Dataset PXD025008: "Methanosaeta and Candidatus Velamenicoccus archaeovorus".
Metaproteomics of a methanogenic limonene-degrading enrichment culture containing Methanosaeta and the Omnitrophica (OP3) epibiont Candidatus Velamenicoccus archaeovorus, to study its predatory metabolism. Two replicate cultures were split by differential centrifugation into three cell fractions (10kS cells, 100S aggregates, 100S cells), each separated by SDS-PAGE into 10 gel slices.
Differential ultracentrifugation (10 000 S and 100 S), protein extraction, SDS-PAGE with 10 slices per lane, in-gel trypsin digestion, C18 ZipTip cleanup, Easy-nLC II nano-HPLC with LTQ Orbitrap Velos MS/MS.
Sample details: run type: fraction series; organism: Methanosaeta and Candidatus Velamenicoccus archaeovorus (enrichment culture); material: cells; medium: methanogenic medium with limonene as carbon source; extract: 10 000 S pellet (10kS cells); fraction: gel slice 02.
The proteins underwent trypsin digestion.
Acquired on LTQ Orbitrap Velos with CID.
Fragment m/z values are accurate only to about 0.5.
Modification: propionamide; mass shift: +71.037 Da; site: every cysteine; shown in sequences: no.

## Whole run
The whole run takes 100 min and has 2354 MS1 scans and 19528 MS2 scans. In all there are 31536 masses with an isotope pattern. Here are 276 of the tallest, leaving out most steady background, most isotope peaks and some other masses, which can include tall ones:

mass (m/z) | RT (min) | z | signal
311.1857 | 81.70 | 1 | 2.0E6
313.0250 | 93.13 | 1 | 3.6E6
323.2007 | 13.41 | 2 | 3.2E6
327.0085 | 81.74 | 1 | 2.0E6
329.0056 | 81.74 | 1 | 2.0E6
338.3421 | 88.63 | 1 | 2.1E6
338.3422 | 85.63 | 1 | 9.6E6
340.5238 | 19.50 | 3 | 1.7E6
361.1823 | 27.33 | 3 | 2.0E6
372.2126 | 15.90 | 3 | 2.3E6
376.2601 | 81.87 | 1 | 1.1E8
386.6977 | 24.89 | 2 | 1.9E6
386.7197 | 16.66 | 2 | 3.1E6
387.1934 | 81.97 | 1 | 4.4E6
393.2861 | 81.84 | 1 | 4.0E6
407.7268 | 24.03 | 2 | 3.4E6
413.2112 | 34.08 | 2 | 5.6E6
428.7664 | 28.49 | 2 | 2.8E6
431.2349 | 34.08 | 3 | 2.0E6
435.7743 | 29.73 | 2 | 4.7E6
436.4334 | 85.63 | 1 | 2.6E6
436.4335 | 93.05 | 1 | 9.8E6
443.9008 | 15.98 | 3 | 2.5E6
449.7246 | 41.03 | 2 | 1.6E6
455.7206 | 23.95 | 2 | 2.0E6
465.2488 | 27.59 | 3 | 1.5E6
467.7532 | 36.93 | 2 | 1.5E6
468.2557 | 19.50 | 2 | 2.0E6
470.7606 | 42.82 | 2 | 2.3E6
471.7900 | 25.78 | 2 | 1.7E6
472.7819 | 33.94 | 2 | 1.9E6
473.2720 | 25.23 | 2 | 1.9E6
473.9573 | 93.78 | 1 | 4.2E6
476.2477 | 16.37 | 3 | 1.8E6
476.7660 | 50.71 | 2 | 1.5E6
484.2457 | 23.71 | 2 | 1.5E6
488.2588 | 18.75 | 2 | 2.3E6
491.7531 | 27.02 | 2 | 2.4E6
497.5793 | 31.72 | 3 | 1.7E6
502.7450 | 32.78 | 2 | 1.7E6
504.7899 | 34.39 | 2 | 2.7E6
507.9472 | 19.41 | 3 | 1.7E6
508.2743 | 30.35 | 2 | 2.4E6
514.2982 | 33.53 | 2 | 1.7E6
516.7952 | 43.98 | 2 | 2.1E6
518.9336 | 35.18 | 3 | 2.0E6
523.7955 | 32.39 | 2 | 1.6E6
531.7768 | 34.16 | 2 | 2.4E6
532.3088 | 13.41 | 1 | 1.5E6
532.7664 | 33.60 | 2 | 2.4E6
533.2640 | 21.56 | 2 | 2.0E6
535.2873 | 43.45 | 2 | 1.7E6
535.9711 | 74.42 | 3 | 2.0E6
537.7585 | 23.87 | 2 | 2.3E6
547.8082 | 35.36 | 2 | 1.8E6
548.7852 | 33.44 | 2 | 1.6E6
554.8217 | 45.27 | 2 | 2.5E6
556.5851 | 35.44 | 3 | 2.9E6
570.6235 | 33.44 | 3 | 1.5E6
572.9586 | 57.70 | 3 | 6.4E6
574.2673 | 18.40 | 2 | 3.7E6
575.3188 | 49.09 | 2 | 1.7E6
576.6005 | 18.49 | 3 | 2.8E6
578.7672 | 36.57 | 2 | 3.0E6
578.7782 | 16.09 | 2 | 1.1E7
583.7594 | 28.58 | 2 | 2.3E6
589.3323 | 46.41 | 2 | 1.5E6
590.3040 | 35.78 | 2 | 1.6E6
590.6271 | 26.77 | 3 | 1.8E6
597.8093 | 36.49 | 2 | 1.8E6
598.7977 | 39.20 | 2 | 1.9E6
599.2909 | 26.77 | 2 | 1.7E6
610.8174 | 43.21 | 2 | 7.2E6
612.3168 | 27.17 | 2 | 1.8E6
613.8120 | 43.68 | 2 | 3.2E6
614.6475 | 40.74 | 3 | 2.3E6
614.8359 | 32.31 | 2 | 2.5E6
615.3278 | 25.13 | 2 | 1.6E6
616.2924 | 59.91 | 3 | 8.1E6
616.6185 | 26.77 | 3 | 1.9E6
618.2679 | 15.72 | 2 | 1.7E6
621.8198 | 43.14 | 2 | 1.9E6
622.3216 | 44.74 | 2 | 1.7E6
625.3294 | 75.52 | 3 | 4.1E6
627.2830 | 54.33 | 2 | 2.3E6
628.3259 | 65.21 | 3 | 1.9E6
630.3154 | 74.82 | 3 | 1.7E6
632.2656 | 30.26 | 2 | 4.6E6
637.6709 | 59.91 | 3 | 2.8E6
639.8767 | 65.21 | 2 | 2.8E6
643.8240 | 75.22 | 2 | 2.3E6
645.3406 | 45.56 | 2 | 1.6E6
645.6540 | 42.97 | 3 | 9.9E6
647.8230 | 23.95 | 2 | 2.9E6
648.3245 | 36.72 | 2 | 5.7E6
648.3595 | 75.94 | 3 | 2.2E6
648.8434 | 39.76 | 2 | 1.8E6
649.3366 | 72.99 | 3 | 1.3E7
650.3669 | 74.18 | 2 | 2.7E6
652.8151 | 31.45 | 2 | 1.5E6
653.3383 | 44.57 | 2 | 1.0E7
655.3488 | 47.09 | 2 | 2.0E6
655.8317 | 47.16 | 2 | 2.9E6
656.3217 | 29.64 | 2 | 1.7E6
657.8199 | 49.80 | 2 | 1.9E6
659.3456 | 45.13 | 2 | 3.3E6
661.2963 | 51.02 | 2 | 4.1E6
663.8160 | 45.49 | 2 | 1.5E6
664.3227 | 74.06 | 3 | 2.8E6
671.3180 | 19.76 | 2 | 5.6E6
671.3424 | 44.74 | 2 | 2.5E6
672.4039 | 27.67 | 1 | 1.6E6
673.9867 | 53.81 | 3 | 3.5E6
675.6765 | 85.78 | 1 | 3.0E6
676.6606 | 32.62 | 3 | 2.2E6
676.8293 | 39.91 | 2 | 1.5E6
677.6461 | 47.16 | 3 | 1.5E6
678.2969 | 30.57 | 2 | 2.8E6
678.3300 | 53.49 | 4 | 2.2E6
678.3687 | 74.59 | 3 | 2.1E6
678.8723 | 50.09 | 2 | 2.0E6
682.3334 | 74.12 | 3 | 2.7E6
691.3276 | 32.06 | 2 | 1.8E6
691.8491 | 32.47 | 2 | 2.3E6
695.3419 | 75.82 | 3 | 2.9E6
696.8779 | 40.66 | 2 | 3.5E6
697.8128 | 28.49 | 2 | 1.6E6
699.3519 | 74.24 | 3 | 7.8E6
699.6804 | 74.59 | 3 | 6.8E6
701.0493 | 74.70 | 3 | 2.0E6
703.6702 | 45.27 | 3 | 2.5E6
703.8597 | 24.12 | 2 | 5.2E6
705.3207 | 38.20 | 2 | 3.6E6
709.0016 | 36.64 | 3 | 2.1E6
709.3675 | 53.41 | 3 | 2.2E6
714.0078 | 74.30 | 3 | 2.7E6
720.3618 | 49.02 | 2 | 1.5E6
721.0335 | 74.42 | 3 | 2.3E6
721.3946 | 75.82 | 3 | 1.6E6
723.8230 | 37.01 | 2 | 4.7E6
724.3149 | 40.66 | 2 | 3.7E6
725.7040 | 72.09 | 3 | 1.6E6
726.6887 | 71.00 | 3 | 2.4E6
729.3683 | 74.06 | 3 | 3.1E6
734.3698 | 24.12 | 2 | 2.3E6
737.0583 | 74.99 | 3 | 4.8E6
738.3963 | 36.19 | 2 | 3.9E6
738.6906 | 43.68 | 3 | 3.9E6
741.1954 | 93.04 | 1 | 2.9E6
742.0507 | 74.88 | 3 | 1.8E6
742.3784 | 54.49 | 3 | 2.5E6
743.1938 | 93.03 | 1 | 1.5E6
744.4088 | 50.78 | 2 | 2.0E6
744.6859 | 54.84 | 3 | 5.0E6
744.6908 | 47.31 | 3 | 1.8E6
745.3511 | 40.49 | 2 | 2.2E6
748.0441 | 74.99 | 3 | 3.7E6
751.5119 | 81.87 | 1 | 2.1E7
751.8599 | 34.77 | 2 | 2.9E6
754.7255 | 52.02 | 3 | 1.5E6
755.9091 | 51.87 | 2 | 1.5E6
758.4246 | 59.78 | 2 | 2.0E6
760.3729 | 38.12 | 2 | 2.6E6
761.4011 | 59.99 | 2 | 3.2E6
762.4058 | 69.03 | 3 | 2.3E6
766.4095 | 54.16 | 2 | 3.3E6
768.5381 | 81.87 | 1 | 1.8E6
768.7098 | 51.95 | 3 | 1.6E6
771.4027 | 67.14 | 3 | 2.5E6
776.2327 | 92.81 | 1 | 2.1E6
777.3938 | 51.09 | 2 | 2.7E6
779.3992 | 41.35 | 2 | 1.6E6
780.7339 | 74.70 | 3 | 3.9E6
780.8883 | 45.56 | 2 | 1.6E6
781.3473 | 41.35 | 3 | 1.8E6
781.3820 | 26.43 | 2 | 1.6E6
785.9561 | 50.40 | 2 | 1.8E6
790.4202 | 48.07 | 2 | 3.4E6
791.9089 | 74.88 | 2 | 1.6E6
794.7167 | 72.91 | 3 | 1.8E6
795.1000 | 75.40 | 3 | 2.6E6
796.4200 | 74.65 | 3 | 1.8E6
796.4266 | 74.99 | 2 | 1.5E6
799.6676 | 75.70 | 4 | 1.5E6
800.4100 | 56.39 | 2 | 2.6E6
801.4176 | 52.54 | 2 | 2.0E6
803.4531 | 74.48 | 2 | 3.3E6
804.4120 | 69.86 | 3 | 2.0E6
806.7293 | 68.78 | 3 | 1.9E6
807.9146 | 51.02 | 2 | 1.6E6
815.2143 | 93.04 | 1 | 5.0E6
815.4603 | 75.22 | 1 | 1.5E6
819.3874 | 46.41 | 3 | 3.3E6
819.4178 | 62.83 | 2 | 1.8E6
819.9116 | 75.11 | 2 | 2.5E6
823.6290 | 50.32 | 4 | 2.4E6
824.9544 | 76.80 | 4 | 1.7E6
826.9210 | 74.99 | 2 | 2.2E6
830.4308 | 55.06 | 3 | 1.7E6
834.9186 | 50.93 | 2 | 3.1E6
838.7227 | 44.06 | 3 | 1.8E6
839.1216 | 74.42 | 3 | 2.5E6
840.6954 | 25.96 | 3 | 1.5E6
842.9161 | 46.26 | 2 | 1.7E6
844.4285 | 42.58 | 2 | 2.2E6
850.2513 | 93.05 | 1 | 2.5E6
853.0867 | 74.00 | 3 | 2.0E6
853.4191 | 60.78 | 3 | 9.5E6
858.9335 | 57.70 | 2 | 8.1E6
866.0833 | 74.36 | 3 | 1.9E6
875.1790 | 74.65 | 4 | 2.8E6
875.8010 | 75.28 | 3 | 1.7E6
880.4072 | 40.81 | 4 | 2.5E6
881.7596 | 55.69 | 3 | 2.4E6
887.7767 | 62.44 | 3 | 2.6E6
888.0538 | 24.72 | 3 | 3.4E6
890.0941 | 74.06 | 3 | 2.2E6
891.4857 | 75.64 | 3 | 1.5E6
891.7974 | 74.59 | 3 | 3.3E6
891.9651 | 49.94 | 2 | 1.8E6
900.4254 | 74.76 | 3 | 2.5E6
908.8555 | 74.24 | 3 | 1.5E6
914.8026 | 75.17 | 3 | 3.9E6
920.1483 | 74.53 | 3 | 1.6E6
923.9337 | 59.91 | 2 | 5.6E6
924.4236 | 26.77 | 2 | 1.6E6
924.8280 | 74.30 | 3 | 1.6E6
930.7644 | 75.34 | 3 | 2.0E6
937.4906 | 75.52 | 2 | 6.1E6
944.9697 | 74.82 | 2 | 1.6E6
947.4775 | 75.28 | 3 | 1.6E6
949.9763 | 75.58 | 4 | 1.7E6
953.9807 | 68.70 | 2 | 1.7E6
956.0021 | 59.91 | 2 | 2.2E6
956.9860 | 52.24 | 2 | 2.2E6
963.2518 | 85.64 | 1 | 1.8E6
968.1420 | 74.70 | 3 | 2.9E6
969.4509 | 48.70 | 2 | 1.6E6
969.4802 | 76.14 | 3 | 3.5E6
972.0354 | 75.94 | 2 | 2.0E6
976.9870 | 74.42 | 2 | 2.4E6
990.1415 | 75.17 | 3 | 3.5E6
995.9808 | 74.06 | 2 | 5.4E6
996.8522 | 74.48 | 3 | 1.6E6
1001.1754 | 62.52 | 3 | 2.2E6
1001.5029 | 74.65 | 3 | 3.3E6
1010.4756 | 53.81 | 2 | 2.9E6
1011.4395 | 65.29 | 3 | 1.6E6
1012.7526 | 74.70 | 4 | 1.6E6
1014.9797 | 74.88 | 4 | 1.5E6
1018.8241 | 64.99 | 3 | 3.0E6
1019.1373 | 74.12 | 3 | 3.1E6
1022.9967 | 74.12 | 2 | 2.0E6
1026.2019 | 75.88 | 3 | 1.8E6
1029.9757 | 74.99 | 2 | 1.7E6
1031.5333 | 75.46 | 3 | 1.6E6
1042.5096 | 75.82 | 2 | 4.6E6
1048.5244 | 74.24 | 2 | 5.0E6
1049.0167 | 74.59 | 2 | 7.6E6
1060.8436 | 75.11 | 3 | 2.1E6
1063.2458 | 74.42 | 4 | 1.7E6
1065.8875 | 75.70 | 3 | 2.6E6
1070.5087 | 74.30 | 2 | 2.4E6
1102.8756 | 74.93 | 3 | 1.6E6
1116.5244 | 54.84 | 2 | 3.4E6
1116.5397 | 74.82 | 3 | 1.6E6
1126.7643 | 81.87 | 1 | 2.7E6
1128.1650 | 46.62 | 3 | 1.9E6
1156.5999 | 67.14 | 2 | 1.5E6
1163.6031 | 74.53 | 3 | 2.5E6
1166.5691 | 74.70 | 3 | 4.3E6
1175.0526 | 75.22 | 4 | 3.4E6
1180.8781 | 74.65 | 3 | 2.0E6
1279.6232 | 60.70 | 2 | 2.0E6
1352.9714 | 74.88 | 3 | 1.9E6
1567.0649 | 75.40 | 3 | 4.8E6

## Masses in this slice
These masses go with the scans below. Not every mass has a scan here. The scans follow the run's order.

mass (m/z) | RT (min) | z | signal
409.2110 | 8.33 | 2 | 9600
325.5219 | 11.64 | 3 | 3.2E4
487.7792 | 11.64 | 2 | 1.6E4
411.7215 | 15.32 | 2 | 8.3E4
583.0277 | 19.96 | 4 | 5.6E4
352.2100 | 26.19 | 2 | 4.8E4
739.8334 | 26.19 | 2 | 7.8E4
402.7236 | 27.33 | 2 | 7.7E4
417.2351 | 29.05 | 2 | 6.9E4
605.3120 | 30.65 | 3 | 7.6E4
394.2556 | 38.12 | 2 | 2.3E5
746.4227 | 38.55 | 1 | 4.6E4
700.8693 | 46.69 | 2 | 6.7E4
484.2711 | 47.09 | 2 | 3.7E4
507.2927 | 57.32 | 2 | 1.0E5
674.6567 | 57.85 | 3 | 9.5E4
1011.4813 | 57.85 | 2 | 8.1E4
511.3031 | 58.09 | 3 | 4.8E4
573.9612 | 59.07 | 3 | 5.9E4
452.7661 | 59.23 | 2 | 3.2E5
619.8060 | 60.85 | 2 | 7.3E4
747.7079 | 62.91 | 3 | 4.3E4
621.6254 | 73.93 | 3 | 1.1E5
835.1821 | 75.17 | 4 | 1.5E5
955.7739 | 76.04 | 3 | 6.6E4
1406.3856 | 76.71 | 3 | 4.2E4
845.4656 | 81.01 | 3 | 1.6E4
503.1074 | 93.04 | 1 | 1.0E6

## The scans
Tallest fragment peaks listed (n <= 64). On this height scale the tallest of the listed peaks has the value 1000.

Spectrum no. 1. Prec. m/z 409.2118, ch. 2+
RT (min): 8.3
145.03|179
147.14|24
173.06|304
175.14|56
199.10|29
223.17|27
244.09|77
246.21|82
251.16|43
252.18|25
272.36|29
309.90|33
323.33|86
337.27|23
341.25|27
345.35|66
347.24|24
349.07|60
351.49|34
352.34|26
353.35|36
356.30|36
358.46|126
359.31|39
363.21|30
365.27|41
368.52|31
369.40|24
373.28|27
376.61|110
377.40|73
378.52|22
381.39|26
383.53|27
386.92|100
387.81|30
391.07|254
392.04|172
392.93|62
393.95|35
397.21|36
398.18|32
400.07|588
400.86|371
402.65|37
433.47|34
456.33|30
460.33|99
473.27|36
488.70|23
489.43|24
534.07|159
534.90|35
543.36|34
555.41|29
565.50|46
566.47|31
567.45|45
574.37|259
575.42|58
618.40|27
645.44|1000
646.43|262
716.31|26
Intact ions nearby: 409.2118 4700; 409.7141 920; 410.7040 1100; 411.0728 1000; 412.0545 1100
Leading candidate: TAANDVAR
P(correct): 99%
Peak identities:
145.03 → a2
173.06 → b2
175.14 → y1
246.21 → y2
323.33 → y6(2+)
341.25 → b4-NH3
345.35 → y3
400.07 → precursor-H2O(2+)
456.33 → b5-NH3
460.33 → y4
473.27 → b5
574.37 → y5
575.42 → y5 iso1
645.44 → y6
646.43 → y6 iso1

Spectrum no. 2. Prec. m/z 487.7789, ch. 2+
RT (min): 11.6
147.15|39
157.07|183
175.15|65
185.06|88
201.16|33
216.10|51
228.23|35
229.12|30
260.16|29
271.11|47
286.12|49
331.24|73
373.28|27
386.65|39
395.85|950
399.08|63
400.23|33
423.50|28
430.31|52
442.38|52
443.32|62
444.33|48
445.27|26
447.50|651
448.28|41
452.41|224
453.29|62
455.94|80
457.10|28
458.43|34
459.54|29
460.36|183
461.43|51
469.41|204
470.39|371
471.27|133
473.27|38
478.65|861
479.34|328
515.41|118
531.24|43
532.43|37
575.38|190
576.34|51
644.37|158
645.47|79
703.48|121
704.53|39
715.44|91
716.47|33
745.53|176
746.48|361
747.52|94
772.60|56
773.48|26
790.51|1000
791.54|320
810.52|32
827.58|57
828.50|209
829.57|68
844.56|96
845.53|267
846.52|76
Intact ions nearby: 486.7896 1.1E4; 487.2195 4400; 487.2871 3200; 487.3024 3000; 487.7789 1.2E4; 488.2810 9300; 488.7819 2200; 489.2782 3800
Leading candidate: AISKDEAIK
P(correct): 99%
Peak identities:
147.15 → y1
157.07 → a2
185.06 → b2
331.24 → y3
395.85 → y7(2+)
442.38 → y4-H2O
452.41 → y8(2+)
460.36 → y4
461.43 → y4 iso1
478.65 → precursor-H2O(2+)
515.41 → b5
575.38 → y5
576.34 → y5 iso1
644.37 → b6
645.47 → b6 iso1
703.48 → y6
704.53 → y6 iso1
715.44 → b7
716.47 → b7 iso1
790.51 → y7
791.54 → y7 iso1
810.52 → b8-H2O
828.50 → b8
829.57 → b8 iso1

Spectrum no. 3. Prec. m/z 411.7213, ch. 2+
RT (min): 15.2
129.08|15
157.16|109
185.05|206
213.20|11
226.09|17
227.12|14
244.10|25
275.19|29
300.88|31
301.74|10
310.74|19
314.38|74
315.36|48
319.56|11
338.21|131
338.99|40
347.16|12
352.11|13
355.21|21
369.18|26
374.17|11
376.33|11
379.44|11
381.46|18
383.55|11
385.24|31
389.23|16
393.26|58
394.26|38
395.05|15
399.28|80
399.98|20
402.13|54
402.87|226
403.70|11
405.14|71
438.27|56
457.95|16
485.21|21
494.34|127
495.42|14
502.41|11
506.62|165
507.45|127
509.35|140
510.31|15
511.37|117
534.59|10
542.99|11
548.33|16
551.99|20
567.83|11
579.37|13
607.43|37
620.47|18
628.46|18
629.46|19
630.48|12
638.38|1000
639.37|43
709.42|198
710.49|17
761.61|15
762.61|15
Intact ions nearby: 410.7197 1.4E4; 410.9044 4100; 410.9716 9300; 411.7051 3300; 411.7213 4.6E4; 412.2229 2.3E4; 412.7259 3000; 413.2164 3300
Leading candidate: LAEAYGAK
P(correct): 99%
Peak identities:
157.16 → a2
185.05 → b2
275.19 → y3
355.21 → y7(2+)
385.24 → b4
402.87 → precursor-H2O(2+)
438.27 → y4
509.35 → y5
510.31 → y5 iso1
638.38 → y6
639.37 → y6 iso1
709.42 → y7
710.49 → y7 iso1

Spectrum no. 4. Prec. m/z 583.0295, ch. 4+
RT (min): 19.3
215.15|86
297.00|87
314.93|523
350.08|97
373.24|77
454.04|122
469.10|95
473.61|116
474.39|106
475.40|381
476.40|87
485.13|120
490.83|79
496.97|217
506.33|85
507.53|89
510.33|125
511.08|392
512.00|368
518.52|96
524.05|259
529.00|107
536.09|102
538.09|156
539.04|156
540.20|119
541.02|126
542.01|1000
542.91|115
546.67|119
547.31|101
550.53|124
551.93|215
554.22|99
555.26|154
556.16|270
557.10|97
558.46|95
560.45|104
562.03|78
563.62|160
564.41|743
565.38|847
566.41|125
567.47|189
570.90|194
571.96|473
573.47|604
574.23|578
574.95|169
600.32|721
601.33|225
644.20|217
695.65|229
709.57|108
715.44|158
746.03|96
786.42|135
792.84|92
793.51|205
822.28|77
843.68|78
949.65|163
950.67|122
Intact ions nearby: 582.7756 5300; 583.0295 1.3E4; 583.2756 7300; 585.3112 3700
Leading candidate: unassigned

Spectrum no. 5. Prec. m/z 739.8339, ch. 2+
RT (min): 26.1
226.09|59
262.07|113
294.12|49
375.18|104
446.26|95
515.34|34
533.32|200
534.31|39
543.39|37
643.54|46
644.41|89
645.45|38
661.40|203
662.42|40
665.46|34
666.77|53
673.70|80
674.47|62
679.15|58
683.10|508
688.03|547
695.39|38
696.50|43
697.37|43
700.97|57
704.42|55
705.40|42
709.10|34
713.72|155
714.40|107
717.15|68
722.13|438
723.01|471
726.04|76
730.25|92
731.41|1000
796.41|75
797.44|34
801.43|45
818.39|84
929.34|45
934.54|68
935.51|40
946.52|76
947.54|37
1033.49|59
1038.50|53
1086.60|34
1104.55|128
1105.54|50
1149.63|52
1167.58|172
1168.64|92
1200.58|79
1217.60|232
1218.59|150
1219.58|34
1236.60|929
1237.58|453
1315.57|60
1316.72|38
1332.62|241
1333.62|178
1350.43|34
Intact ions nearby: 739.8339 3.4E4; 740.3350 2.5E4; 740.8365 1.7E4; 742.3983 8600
Leading candidate: no confident match

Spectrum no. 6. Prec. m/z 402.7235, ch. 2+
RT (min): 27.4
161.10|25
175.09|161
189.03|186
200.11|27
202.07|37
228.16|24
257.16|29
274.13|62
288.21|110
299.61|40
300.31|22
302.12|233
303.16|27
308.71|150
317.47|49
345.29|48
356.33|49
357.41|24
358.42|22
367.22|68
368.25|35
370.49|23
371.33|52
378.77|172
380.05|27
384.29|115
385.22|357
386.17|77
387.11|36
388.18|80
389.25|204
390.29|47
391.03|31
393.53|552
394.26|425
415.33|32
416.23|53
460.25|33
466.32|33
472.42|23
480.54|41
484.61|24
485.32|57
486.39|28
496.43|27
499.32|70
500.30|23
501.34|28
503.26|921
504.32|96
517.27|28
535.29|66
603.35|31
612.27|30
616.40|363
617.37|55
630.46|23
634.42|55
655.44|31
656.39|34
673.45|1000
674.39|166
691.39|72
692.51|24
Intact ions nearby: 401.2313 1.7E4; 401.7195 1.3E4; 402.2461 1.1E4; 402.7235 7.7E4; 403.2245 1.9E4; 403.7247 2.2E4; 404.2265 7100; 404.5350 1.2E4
Leading candidate: MGINTLR
P(correct): 99%
Peak identities:
161.10 → a2
175.09 → y1
189.03 → b2
274.13 → a3
288.21 → y2
302.12 → b3
308.71 → y5(2+)
388.18 → a4
389.25 → y3
390.29 → y3 iso1
393.53 → precursor-H2O(2+)
416.23 → b4
485.32 → y4-H2O
499.32 → b5-H2O
503.26 → y4
504.32 → y4 iso1
517.27 → b5
612.27 → b6-H2O
616.40 → y5
617.37 → y5 iso1
655.44 → y6-H2O
656.39 → y6-NH3
673.45 → y6
674.39 → y6 iso1

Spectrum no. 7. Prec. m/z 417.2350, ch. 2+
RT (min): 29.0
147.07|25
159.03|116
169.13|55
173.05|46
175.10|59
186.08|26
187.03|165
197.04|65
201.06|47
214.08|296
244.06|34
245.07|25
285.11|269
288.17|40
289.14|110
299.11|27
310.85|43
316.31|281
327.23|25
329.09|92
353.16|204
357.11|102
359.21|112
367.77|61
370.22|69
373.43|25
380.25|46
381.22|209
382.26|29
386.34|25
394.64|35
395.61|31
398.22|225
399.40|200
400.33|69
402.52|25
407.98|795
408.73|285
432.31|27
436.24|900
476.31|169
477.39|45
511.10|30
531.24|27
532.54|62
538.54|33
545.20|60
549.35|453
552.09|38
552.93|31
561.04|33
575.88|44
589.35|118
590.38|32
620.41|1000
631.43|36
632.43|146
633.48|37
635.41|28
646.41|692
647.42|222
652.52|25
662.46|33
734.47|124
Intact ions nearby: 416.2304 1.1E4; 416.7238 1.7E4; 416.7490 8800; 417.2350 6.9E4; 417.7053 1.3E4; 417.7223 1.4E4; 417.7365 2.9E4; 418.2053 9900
Leading candidate: VNALFNR
P(correct): 99%
Peak identities:
175.10 → y1
186.08 → a2
197.04 → b2-NH3
214.08 → b2
285.11 → b3
289.14 → y2
370.22 → a4
380.25 → b4-H2O
381.22 → b4-NH3
382.26 → b4-NH3 iso1
398.22 → b4
407.98 → precursor-H2O(2+)
436.24 → y3
549.35 → y4
620.41 → y5
734.47 → y6

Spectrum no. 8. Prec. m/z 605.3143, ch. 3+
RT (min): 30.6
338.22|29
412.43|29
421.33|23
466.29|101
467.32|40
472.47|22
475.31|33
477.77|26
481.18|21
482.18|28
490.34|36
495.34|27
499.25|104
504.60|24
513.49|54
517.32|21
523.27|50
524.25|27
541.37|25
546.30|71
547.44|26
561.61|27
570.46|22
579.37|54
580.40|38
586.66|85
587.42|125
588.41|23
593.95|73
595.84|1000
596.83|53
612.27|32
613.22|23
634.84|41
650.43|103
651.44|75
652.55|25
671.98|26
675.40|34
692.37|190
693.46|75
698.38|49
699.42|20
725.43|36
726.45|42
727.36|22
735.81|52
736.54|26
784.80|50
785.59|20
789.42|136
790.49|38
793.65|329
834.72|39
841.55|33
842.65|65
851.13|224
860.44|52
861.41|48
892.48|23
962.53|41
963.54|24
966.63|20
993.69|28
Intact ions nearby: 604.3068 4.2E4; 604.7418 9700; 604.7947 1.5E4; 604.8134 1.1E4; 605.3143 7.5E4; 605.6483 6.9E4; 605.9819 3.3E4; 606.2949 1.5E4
Leading candidate: IDDQKIQIANEAEAQK
P(correct): 99%
Peak identities:
475.31 → y4
546.30 → y5
547.44 → y5 iso1
675.40 → y6
789.42 → y7
790.49 → y7 iso1
793.65 → y14(2+)
841.55 → b7
851.13 → y15(2+)
860.44 → y8

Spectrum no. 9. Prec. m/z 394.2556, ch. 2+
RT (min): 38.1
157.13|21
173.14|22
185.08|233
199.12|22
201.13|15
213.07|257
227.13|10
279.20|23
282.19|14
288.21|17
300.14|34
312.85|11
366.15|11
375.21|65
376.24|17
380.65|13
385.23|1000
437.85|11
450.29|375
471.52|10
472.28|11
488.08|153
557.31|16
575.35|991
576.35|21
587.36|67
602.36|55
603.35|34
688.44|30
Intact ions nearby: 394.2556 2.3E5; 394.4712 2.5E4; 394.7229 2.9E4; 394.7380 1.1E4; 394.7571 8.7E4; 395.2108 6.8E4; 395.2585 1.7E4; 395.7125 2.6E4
Leading candidate: VLSLSIR
P(correct): 99%
Peak identities:
157.13 → y1-H2O
185.08 → a2
213.07 → b2
279.20 → y5-H2O(2+)
288.21 → y2
300.14 → b3
375.21 → y3
376.24 → y3 iso1
385.23 → precursor-H2O(2+)
575.35 → y5
576.35 → y5 iso1
688.44 → y6

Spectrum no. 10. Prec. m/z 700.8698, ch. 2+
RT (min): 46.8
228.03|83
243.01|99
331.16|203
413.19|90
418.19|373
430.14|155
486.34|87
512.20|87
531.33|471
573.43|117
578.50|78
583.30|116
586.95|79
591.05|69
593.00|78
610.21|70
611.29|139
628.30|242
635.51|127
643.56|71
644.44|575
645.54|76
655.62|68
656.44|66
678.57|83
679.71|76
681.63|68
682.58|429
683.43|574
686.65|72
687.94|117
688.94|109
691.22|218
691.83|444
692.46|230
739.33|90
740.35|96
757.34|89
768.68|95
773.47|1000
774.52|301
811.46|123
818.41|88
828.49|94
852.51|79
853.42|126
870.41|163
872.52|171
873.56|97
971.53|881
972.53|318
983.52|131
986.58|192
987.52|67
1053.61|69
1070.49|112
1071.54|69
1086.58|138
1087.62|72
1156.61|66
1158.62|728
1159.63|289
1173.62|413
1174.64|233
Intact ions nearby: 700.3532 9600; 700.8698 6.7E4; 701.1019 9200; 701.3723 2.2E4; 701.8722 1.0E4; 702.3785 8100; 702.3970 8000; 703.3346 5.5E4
Leading candidate: IEGDNVEILSGVR
P(correct): 99%
Peak identities:
243.01 → b2
331.16 → y3
418.19 → y4
512.20 → b5-NH3
531.33 → y5
610.21 → b6-H2O
611.29 → b6-NH3
628.30 → b6
635.51 → y12-H2O(2+)
644.44 → y6
645.54 → y6 iso1
691.83 → precursor-H2O(2+)
739.33 → b7-H2O
740.35 → b7-NH3
757.34 → b7
773.47 → y7
774.52 → y7 iso1
852.51 → b8-H2O
853.42 → b8-NH3
870.41 → b8
872.52 → y8
873.56 → y8 iso1
983.52 → b9
986.58 → y9
987.52 → y9 iso1
1053.61 → b10-NH3
1070.49 → b10
1071.54 → b10 iso1
1158.62 → y11
1159.63 → y11 iso1

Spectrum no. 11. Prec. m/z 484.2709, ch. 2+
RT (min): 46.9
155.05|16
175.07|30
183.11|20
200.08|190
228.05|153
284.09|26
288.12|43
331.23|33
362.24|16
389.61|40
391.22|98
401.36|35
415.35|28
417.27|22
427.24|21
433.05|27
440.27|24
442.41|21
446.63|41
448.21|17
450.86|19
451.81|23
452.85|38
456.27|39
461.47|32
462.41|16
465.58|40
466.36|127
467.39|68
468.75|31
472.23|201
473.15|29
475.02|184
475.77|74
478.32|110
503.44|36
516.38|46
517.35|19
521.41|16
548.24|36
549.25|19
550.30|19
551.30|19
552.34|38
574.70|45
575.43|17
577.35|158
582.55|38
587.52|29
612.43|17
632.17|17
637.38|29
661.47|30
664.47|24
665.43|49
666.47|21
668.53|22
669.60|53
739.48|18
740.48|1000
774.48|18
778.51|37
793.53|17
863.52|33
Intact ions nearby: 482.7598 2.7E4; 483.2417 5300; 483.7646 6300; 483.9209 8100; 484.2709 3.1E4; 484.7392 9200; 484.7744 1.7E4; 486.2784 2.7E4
Leading candidate: NIYVFGVR
P(correct): 99%
Peak identities:
175.07 → y1
200.08 → a2
228.05 → b2
331.23 → y3
391.22 → b3
427.24 → y7(2+)
472.23 → b4-H2O
473.15 → b4-H2O iso1
475.02 → precursor-H2O(2+)
478.32 → y4
577.35 → y5
637.38 → b5
740.48 → y6

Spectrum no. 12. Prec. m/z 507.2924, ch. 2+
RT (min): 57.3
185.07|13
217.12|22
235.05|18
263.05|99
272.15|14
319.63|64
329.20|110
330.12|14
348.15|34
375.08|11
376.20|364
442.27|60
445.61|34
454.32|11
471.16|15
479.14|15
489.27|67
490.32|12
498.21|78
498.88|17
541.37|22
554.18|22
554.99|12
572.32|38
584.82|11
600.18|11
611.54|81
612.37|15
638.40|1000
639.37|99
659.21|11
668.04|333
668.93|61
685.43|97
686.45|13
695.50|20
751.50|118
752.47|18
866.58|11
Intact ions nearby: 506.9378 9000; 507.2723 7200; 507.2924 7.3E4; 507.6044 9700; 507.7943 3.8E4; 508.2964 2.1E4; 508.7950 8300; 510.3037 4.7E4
Leading candidate: FDIPVIGPR
P(correct): 99%
Peak identities:
263.05 → b2
272.15 → y2
319.63 → y6(2+)
329.20 → y3
348.15 → a3
376.20 → b3
442.27 → y4
498.21 → precursor-H2O(2+)
541.37 → y5
554.18 → b5-H2O
572.32 → b5
638.40 → y6
639.37 → y6 iso1
685.43 → b6
686.45 → b6 iso1
751.50 → y7
752.47 → y7 iso1

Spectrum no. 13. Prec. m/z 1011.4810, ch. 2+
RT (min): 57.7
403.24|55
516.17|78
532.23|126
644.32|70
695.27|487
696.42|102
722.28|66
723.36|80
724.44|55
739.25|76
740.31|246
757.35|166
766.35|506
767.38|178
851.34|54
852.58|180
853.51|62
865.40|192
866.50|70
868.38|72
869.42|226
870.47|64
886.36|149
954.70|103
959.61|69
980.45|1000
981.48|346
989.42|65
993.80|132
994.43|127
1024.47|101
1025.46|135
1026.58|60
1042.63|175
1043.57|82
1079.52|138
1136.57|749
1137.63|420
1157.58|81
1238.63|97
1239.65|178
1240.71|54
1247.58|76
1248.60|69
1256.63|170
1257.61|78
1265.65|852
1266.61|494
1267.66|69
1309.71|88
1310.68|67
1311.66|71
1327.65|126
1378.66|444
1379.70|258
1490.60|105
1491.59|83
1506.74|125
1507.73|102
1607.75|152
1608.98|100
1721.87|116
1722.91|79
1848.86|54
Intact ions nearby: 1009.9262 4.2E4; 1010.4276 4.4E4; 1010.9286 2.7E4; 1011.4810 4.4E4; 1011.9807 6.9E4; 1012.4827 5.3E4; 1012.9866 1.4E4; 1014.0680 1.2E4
Leading candidate: NWNTQIEGVDVAYEEVR
P(correct): 99%
Peak identities:
403.24 → y3
516.17 → b4
532.23 → y4
644.32 → b5
695.27 → y5
696.42 → y5 iso1
739.25 → b6-H2O
740.31 → b6-NH3
757.35 → b6
766.35 → y6
767.38 → y6 iso1
852.58 → y15-H2O(2+)
865.40 → y7
866.50 → y7 iso1
868.38 → b7-H2O
869.42 → b7-NH3
870.47 → b7-NH3 iso1
886.36 → b7
954.70 → y16(2+)
980.45 → y8
981.48 → y8 iso1
1024.47 → b9-H2O
1025.46 → b9-NH3
1026.58 → b9-NH3 iso1
1079.52 → y9
1136.57 → y10
1137.63 → y10 iso1
1157.58 → b10
1238.63 → b11-H2O
1247.58 → y11-H2O
1256.63 → b11
1257.61 → b11 iso1
1265.65 → y11
1266.61 → y11 iso1
1309.71 → b12-H2O
1327.65 → b12
1378.66 → y12
1379.70 → y12 iso1
1490.60 → b13
1491.59 → b13 iso1
1506.74 → y13
1507.73 → y13 iso1
1607.75 → y14
1721.87 → y15
1722.91 → y15 iso1

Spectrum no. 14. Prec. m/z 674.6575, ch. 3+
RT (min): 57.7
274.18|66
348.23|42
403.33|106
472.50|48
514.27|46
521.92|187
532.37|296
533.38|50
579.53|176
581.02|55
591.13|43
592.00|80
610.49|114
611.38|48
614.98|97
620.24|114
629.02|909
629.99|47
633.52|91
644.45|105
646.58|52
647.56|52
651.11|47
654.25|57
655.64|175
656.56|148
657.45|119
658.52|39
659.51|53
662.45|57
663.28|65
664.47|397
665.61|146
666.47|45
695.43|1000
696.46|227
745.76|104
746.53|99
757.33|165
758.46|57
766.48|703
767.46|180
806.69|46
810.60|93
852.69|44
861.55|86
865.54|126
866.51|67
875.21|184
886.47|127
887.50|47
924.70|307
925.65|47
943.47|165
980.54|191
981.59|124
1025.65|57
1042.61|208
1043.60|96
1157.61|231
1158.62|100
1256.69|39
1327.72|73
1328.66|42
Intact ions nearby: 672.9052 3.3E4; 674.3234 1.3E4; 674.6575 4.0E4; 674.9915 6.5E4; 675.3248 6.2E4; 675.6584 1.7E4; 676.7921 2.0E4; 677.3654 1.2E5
The same neutral mass as scan 13, at another charge and at about the same time. Recurring here: scan 13's b11, b12, y3, y4, y5, y6, y7 and y8.
Leading candidate: NWNTQIEGVDVAYEEVR
P(correct): 99%
Peak identities:
274.18 → y2
348.23 → y5(2+)
403.33 → y3
472.50 → b8(2+)
514.27 → y4-H2O
521.92 → b9(2+)
532.37 → y4
533.38 → y4 iso1
579.53 → b10(2+)
629.02 → b11(2+)
633.52 → y11(2+)
644.45 → b5
655.64 → b12-H2O(2+)
664.47 → b12(2+)
695.43 → y5
696.46 → y5 iso1
757.33 → b6
758.46 → b6 iso1
766.48 → y6
767.46 → y6 iso1
810.60 → b14(2+)
852.69 → y15-H2O(2+)
861.55 → y15(2+)
865.54 → y7
866.51 → y7 iso1
875.21 → b15(2+)
886.47 → b7
887.50 → b7 iso1
924.70 → b16(2+)
943.47 → b8
980.54 → y8
981.59 → y8 iso1
1042.61 → b9
1043.60 → b9 iso1
1157.61 → b10
1158.62 → b10 iso1
1256.69 → b11
1327.72 → b12
1328.66 → b12 iso1

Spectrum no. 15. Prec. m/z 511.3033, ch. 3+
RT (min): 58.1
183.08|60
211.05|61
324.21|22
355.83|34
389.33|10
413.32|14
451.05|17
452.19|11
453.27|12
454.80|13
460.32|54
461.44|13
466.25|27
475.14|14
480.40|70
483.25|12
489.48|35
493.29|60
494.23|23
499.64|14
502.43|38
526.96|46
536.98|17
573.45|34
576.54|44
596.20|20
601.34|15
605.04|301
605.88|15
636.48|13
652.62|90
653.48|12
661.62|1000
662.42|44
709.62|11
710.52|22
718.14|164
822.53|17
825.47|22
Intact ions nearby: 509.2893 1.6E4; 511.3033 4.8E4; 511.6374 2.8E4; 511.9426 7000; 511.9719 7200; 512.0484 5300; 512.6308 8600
Leading candidate: PLLGVNIDHIATLR
P(correct): 99%
Peak identities:
211.05 → b2
324.21 → b3
355.83 → y6(2+)
460.32 → y4
461.44 → y4 iso1
480.40 → b5
526.96 → y9(2+)
573.45 → y5
605.04 → y11(2+)
652.62 → y12-H2O(2+)
661.62 → y12(2+)
710.52 → y6
718.14 → y13(2+)
822.53 → b8
825.47 → y7

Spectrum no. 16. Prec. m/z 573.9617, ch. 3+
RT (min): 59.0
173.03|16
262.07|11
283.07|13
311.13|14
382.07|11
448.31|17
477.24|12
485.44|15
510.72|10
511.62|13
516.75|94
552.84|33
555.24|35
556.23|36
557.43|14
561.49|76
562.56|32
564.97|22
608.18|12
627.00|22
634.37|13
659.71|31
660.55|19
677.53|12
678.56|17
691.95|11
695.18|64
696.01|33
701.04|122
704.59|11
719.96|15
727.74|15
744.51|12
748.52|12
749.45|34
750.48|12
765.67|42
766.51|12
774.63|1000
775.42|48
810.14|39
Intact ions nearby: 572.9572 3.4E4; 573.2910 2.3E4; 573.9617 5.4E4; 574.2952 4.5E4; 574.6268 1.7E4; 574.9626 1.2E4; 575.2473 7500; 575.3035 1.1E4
Leading candidate: TAFGQHDTLDNLLFK
P(correct): 90%
Peak identities:
516.75 → y13(3+)
701.04 → y12(2+)
749.45 → y6
750.48 → y6 iso1
774.63 → y13(2+)
810.14 → y14(2+)

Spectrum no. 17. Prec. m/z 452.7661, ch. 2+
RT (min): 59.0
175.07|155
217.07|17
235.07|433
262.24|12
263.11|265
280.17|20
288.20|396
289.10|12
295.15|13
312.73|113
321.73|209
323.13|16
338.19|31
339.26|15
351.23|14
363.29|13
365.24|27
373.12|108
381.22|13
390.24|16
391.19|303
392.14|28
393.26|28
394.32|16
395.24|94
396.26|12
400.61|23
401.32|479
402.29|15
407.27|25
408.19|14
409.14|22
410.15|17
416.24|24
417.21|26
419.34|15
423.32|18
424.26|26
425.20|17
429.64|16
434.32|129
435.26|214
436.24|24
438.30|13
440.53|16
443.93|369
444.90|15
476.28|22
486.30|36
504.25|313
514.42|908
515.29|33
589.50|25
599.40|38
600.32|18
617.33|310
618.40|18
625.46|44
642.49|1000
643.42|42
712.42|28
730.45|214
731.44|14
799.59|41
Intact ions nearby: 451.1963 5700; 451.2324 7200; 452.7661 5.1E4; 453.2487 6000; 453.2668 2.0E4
Leading candidate: DFQLLLR
P(correct): 99%
Peak identities:
175.07 → y1
235.07 → a2
263.11 → b2
288.20 → y2
321.73 → y5(2+)
373.12 → b3-H2O
391.19 → b3
392.14 → b3 iso1
395.24 → y6(2+)
401.32 → y3
402.29 → y3 iso1
443.93 → precursor-H2O(2+)
476.28 → a4
486.30 → b4-H2O
504.25 → b4
514.42 → y4
515.29 → y4 iso1
599.40 → b5-H2O
617.33 → b5
618.40 → b5 iso1
625.46 → y5-NH3
642.49 → y5
643.42 → y5 iso1
712.42 → b6-H2O
730.45 → b6
731.44 → b6 iso1

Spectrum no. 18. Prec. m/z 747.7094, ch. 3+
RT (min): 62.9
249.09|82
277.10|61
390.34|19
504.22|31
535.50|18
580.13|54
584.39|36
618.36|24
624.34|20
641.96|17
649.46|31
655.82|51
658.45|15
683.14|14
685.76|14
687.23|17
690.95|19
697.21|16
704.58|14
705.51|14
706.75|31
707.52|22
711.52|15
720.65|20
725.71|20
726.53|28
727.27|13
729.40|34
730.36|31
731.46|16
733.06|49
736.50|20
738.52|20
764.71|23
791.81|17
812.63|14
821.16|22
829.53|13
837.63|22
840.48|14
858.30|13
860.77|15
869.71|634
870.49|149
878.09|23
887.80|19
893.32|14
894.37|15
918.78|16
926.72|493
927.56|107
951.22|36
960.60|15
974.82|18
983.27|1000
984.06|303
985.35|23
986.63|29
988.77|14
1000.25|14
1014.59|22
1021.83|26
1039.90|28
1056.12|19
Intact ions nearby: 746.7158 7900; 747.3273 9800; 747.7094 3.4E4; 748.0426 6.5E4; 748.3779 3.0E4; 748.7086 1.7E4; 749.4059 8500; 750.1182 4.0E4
Leading candidate: YIINPLDDVETKEM[Oxidation]IEFR
P(correct): 99%
Peak identities:
249.09 → a2
277.10 → b2
504.22 → b4
580.13 → y14(3+)
584.39 → b5-NH3
649.46 → y10(2+)
655.82 → y16(3+)
706.75 → y11(2+)
821.16 → y13(2+)
869.71 → y14(2+)
926.72 → y15(2+)
983.27 → y16(2+)

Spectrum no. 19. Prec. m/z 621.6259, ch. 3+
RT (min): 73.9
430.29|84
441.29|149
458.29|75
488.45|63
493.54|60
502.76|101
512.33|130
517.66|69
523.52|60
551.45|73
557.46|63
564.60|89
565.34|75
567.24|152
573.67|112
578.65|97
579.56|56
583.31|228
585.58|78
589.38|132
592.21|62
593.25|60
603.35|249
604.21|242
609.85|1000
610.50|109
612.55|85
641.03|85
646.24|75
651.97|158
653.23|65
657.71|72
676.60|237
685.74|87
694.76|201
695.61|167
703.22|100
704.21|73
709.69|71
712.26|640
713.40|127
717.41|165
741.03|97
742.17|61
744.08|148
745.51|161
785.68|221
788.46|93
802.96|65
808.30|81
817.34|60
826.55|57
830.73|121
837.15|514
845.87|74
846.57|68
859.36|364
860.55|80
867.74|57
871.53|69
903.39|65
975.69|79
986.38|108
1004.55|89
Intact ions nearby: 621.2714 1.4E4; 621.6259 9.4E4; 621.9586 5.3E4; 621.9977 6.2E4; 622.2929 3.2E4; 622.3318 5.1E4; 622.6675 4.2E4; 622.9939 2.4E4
Leading candidate: ATGEVMGAADTFEAAFFK
P(correct): 99%
Peak identities:
430.29 → y7(2+) or a5
441.29 → y3
458.29 → b5
502.76 → b11(2+)
512.33 → y4
573.67 → y10(2+)
583.31 → y5
589.38 → b6
641.03 → b13(2+)
646.24 → b7
676.60 → b14(2+)
712.26 → y6
713.40 → y6 iso1
717.41 → b8
785.68 → b16(2+)
788.46 → b9
837.15 → y16-H2O(2+)
859.36 → y7
860.55 → y7 iso1
903.39 → b10
1004.55 → b11

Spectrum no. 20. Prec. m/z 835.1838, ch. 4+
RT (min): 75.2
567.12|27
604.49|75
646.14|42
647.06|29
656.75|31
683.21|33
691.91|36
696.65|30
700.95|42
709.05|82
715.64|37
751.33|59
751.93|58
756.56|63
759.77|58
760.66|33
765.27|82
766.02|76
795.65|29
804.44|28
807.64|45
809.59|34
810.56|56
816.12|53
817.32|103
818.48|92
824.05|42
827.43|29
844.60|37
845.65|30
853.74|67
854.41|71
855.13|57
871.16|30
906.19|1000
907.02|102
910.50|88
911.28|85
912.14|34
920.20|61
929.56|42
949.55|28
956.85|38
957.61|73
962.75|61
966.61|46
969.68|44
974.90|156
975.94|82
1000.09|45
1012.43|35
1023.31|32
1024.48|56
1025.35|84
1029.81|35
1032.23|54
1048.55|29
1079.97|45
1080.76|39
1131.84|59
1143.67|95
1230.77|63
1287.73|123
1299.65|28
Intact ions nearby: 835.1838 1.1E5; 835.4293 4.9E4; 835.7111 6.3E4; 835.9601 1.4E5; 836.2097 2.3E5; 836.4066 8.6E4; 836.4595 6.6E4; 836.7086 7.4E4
Leading candidate: unidentified

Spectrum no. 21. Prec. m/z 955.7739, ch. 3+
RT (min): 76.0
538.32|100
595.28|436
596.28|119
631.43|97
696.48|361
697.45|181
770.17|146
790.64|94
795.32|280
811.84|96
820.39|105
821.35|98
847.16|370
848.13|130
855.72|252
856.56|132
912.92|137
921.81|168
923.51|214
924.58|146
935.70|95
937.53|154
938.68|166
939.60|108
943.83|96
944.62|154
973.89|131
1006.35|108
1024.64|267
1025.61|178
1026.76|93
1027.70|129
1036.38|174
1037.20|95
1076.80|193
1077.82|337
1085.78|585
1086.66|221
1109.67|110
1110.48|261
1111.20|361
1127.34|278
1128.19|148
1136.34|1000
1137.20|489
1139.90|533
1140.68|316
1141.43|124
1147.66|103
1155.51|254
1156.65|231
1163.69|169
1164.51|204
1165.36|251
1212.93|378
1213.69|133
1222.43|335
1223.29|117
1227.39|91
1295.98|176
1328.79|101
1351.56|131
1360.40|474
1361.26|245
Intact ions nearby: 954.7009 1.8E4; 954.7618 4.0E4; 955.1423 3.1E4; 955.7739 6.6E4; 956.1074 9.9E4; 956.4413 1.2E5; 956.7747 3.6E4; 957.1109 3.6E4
Leading candidate: DTDFSGHSFGNLFITAMTQVTGDFEK
P(correct): 99%
Peak identities:
538.32 → y4
595.28 → y5
596.28 → y5 iso1
696.48 → y6
697.45 → y6 iso1
770.17 → b14(2+)
795.32 → y7
820.39 → b15(2+)
847.16 → b8 or b16-H2O(2+)
923.51 → y8
924.58 → y8 iso1
1024.64 → y9
1025.61 → y9 iso1
1085.78 → b20(2+)
1136.34 → b21(2+)
1155.51 → y10
1156.65 → y10 iso1
1164.51 → b22(2+)
1165.36 → b11
1222.43 → b23(2+)
1360.40 → b25(2+)

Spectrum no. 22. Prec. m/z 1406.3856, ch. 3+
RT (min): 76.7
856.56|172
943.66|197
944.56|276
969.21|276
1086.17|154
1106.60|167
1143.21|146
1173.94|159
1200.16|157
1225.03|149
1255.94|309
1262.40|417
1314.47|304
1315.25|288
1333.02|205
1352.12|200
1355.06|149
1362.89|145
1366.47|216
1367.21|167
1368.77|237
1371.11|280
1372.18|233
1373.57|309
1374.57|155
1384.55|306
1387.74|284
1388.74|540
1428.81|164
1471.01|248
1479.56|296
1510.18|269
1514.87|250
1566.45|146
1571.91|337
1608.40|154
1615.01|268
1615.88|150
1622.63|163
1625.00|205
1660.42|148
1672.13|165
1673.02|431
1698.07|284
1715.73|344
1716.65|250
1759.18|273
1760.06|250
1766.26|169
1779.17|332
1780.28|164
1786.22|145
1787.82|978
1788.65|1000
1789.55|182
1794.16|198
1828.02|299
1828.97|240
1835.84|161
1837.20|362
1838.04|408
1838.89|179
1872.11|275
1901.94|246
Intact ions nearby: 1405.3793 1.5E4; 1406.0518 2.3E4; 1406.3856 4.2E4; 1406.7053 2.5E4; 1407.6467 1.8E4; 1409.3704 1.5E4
Leading candidate: NWNQVGSSNSNATDIDLDLAYVTLKEFLYSPLTLTVGR via the M+2 peak
P(correct): 80%
Next best: NWNQVGSSNSN[Deamidated]ATDIDLDLAYVTLKEFLYSPLTLTVGR via the M+1 peak, probability 5%
The extra dalton could be deamidation or an isotope peak.
Peak identities (best match):
856.56 → y8
943.66 → y9
1086.17 → y19(2+)
1106.60 → y10
1200.16 → y21(2+)
1314.47 → y23(2+)
1371.11 → y24(2+)
1615.01 → y29(2+)
1672.13 → y30(2+)
1715.73 → y31(2+)
1759.18 → y32(2+)
1787.82 → y33(2+)
1835.84 → b33(2+)
1837.20 → y34(2+)

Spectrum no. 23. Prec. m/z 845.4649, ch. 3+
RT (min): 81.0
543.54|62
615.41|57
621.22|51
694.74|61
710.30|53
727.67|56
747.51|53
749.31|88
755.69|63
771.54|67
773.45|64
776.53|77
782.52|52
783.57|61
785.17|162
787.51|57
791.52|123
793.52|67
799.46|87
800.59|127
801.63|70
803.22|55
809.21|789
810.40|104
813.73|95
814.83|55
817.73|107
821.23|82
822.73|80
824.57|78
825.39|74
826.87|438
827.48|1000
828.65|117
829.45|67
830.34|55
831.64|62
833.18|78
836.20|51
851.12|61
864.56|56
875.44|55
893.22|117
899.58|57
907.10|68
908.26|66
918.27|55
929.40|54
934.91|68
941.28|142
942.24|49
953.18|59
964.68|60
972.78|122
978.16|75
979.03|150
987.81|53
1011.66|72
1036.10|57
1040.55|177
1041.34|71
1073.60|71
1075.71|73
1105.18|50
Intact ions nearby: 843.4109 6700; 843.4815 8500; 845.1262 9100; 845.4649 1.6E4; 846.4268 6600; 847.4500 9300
Leading candidate: none found

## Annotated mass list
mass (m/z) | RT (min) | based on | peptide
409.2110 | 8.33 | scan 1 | TAANDVAR
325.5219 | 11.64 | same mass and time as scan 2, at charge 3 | AISKDEAIK
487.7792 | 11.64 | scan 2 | AISKDEAIK
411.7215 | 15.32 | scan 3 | LAEAYGAK
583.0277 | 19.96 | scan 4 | not assigned
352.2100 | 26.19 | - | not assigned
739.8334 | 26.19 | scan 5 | not assigned
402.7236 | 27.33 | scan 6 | MGINTLR
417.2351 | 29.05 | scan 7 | VNALFNR
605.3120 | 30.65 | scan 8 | IDDQKIQIANEAEAQK
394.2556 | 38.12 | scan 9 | VLSLSIR
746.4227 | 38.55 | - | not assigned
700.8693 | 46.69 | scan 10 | IEGDNVEILSGVR
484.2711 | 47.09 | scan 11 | NIYVFGVR
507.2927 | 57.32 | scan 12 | FDIPVIGPR
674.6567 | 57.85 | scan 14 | NWNTQIEGVDVAYEEVR
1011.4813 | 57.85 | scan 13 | NWNTQIEGVDVAYEEVR
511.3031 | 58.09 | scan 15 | PLLGVNIDHIATLR
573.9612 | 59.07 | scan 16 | TAFGQHDTLDNLLFK
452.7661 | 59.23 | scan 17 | DFQLLLR
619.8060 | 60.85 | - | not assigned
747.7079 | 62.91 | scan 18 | YIINPLDDVETKEM[Oxidation]IEFR
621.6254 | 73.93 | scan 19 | ATGEVMGAADTFEAAFFK
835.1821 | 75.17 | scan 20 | not assigned
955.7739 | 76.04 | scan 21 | DTDFSGHSFGNLFITAMTQVTGDFEK
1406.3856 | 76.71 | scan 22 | NWNQVGSSNSNATDIDLDLAYVTLKEFLYSPLTLTVGR via the M+2 peak (uncertain)
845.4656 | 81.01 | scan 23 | not assigned
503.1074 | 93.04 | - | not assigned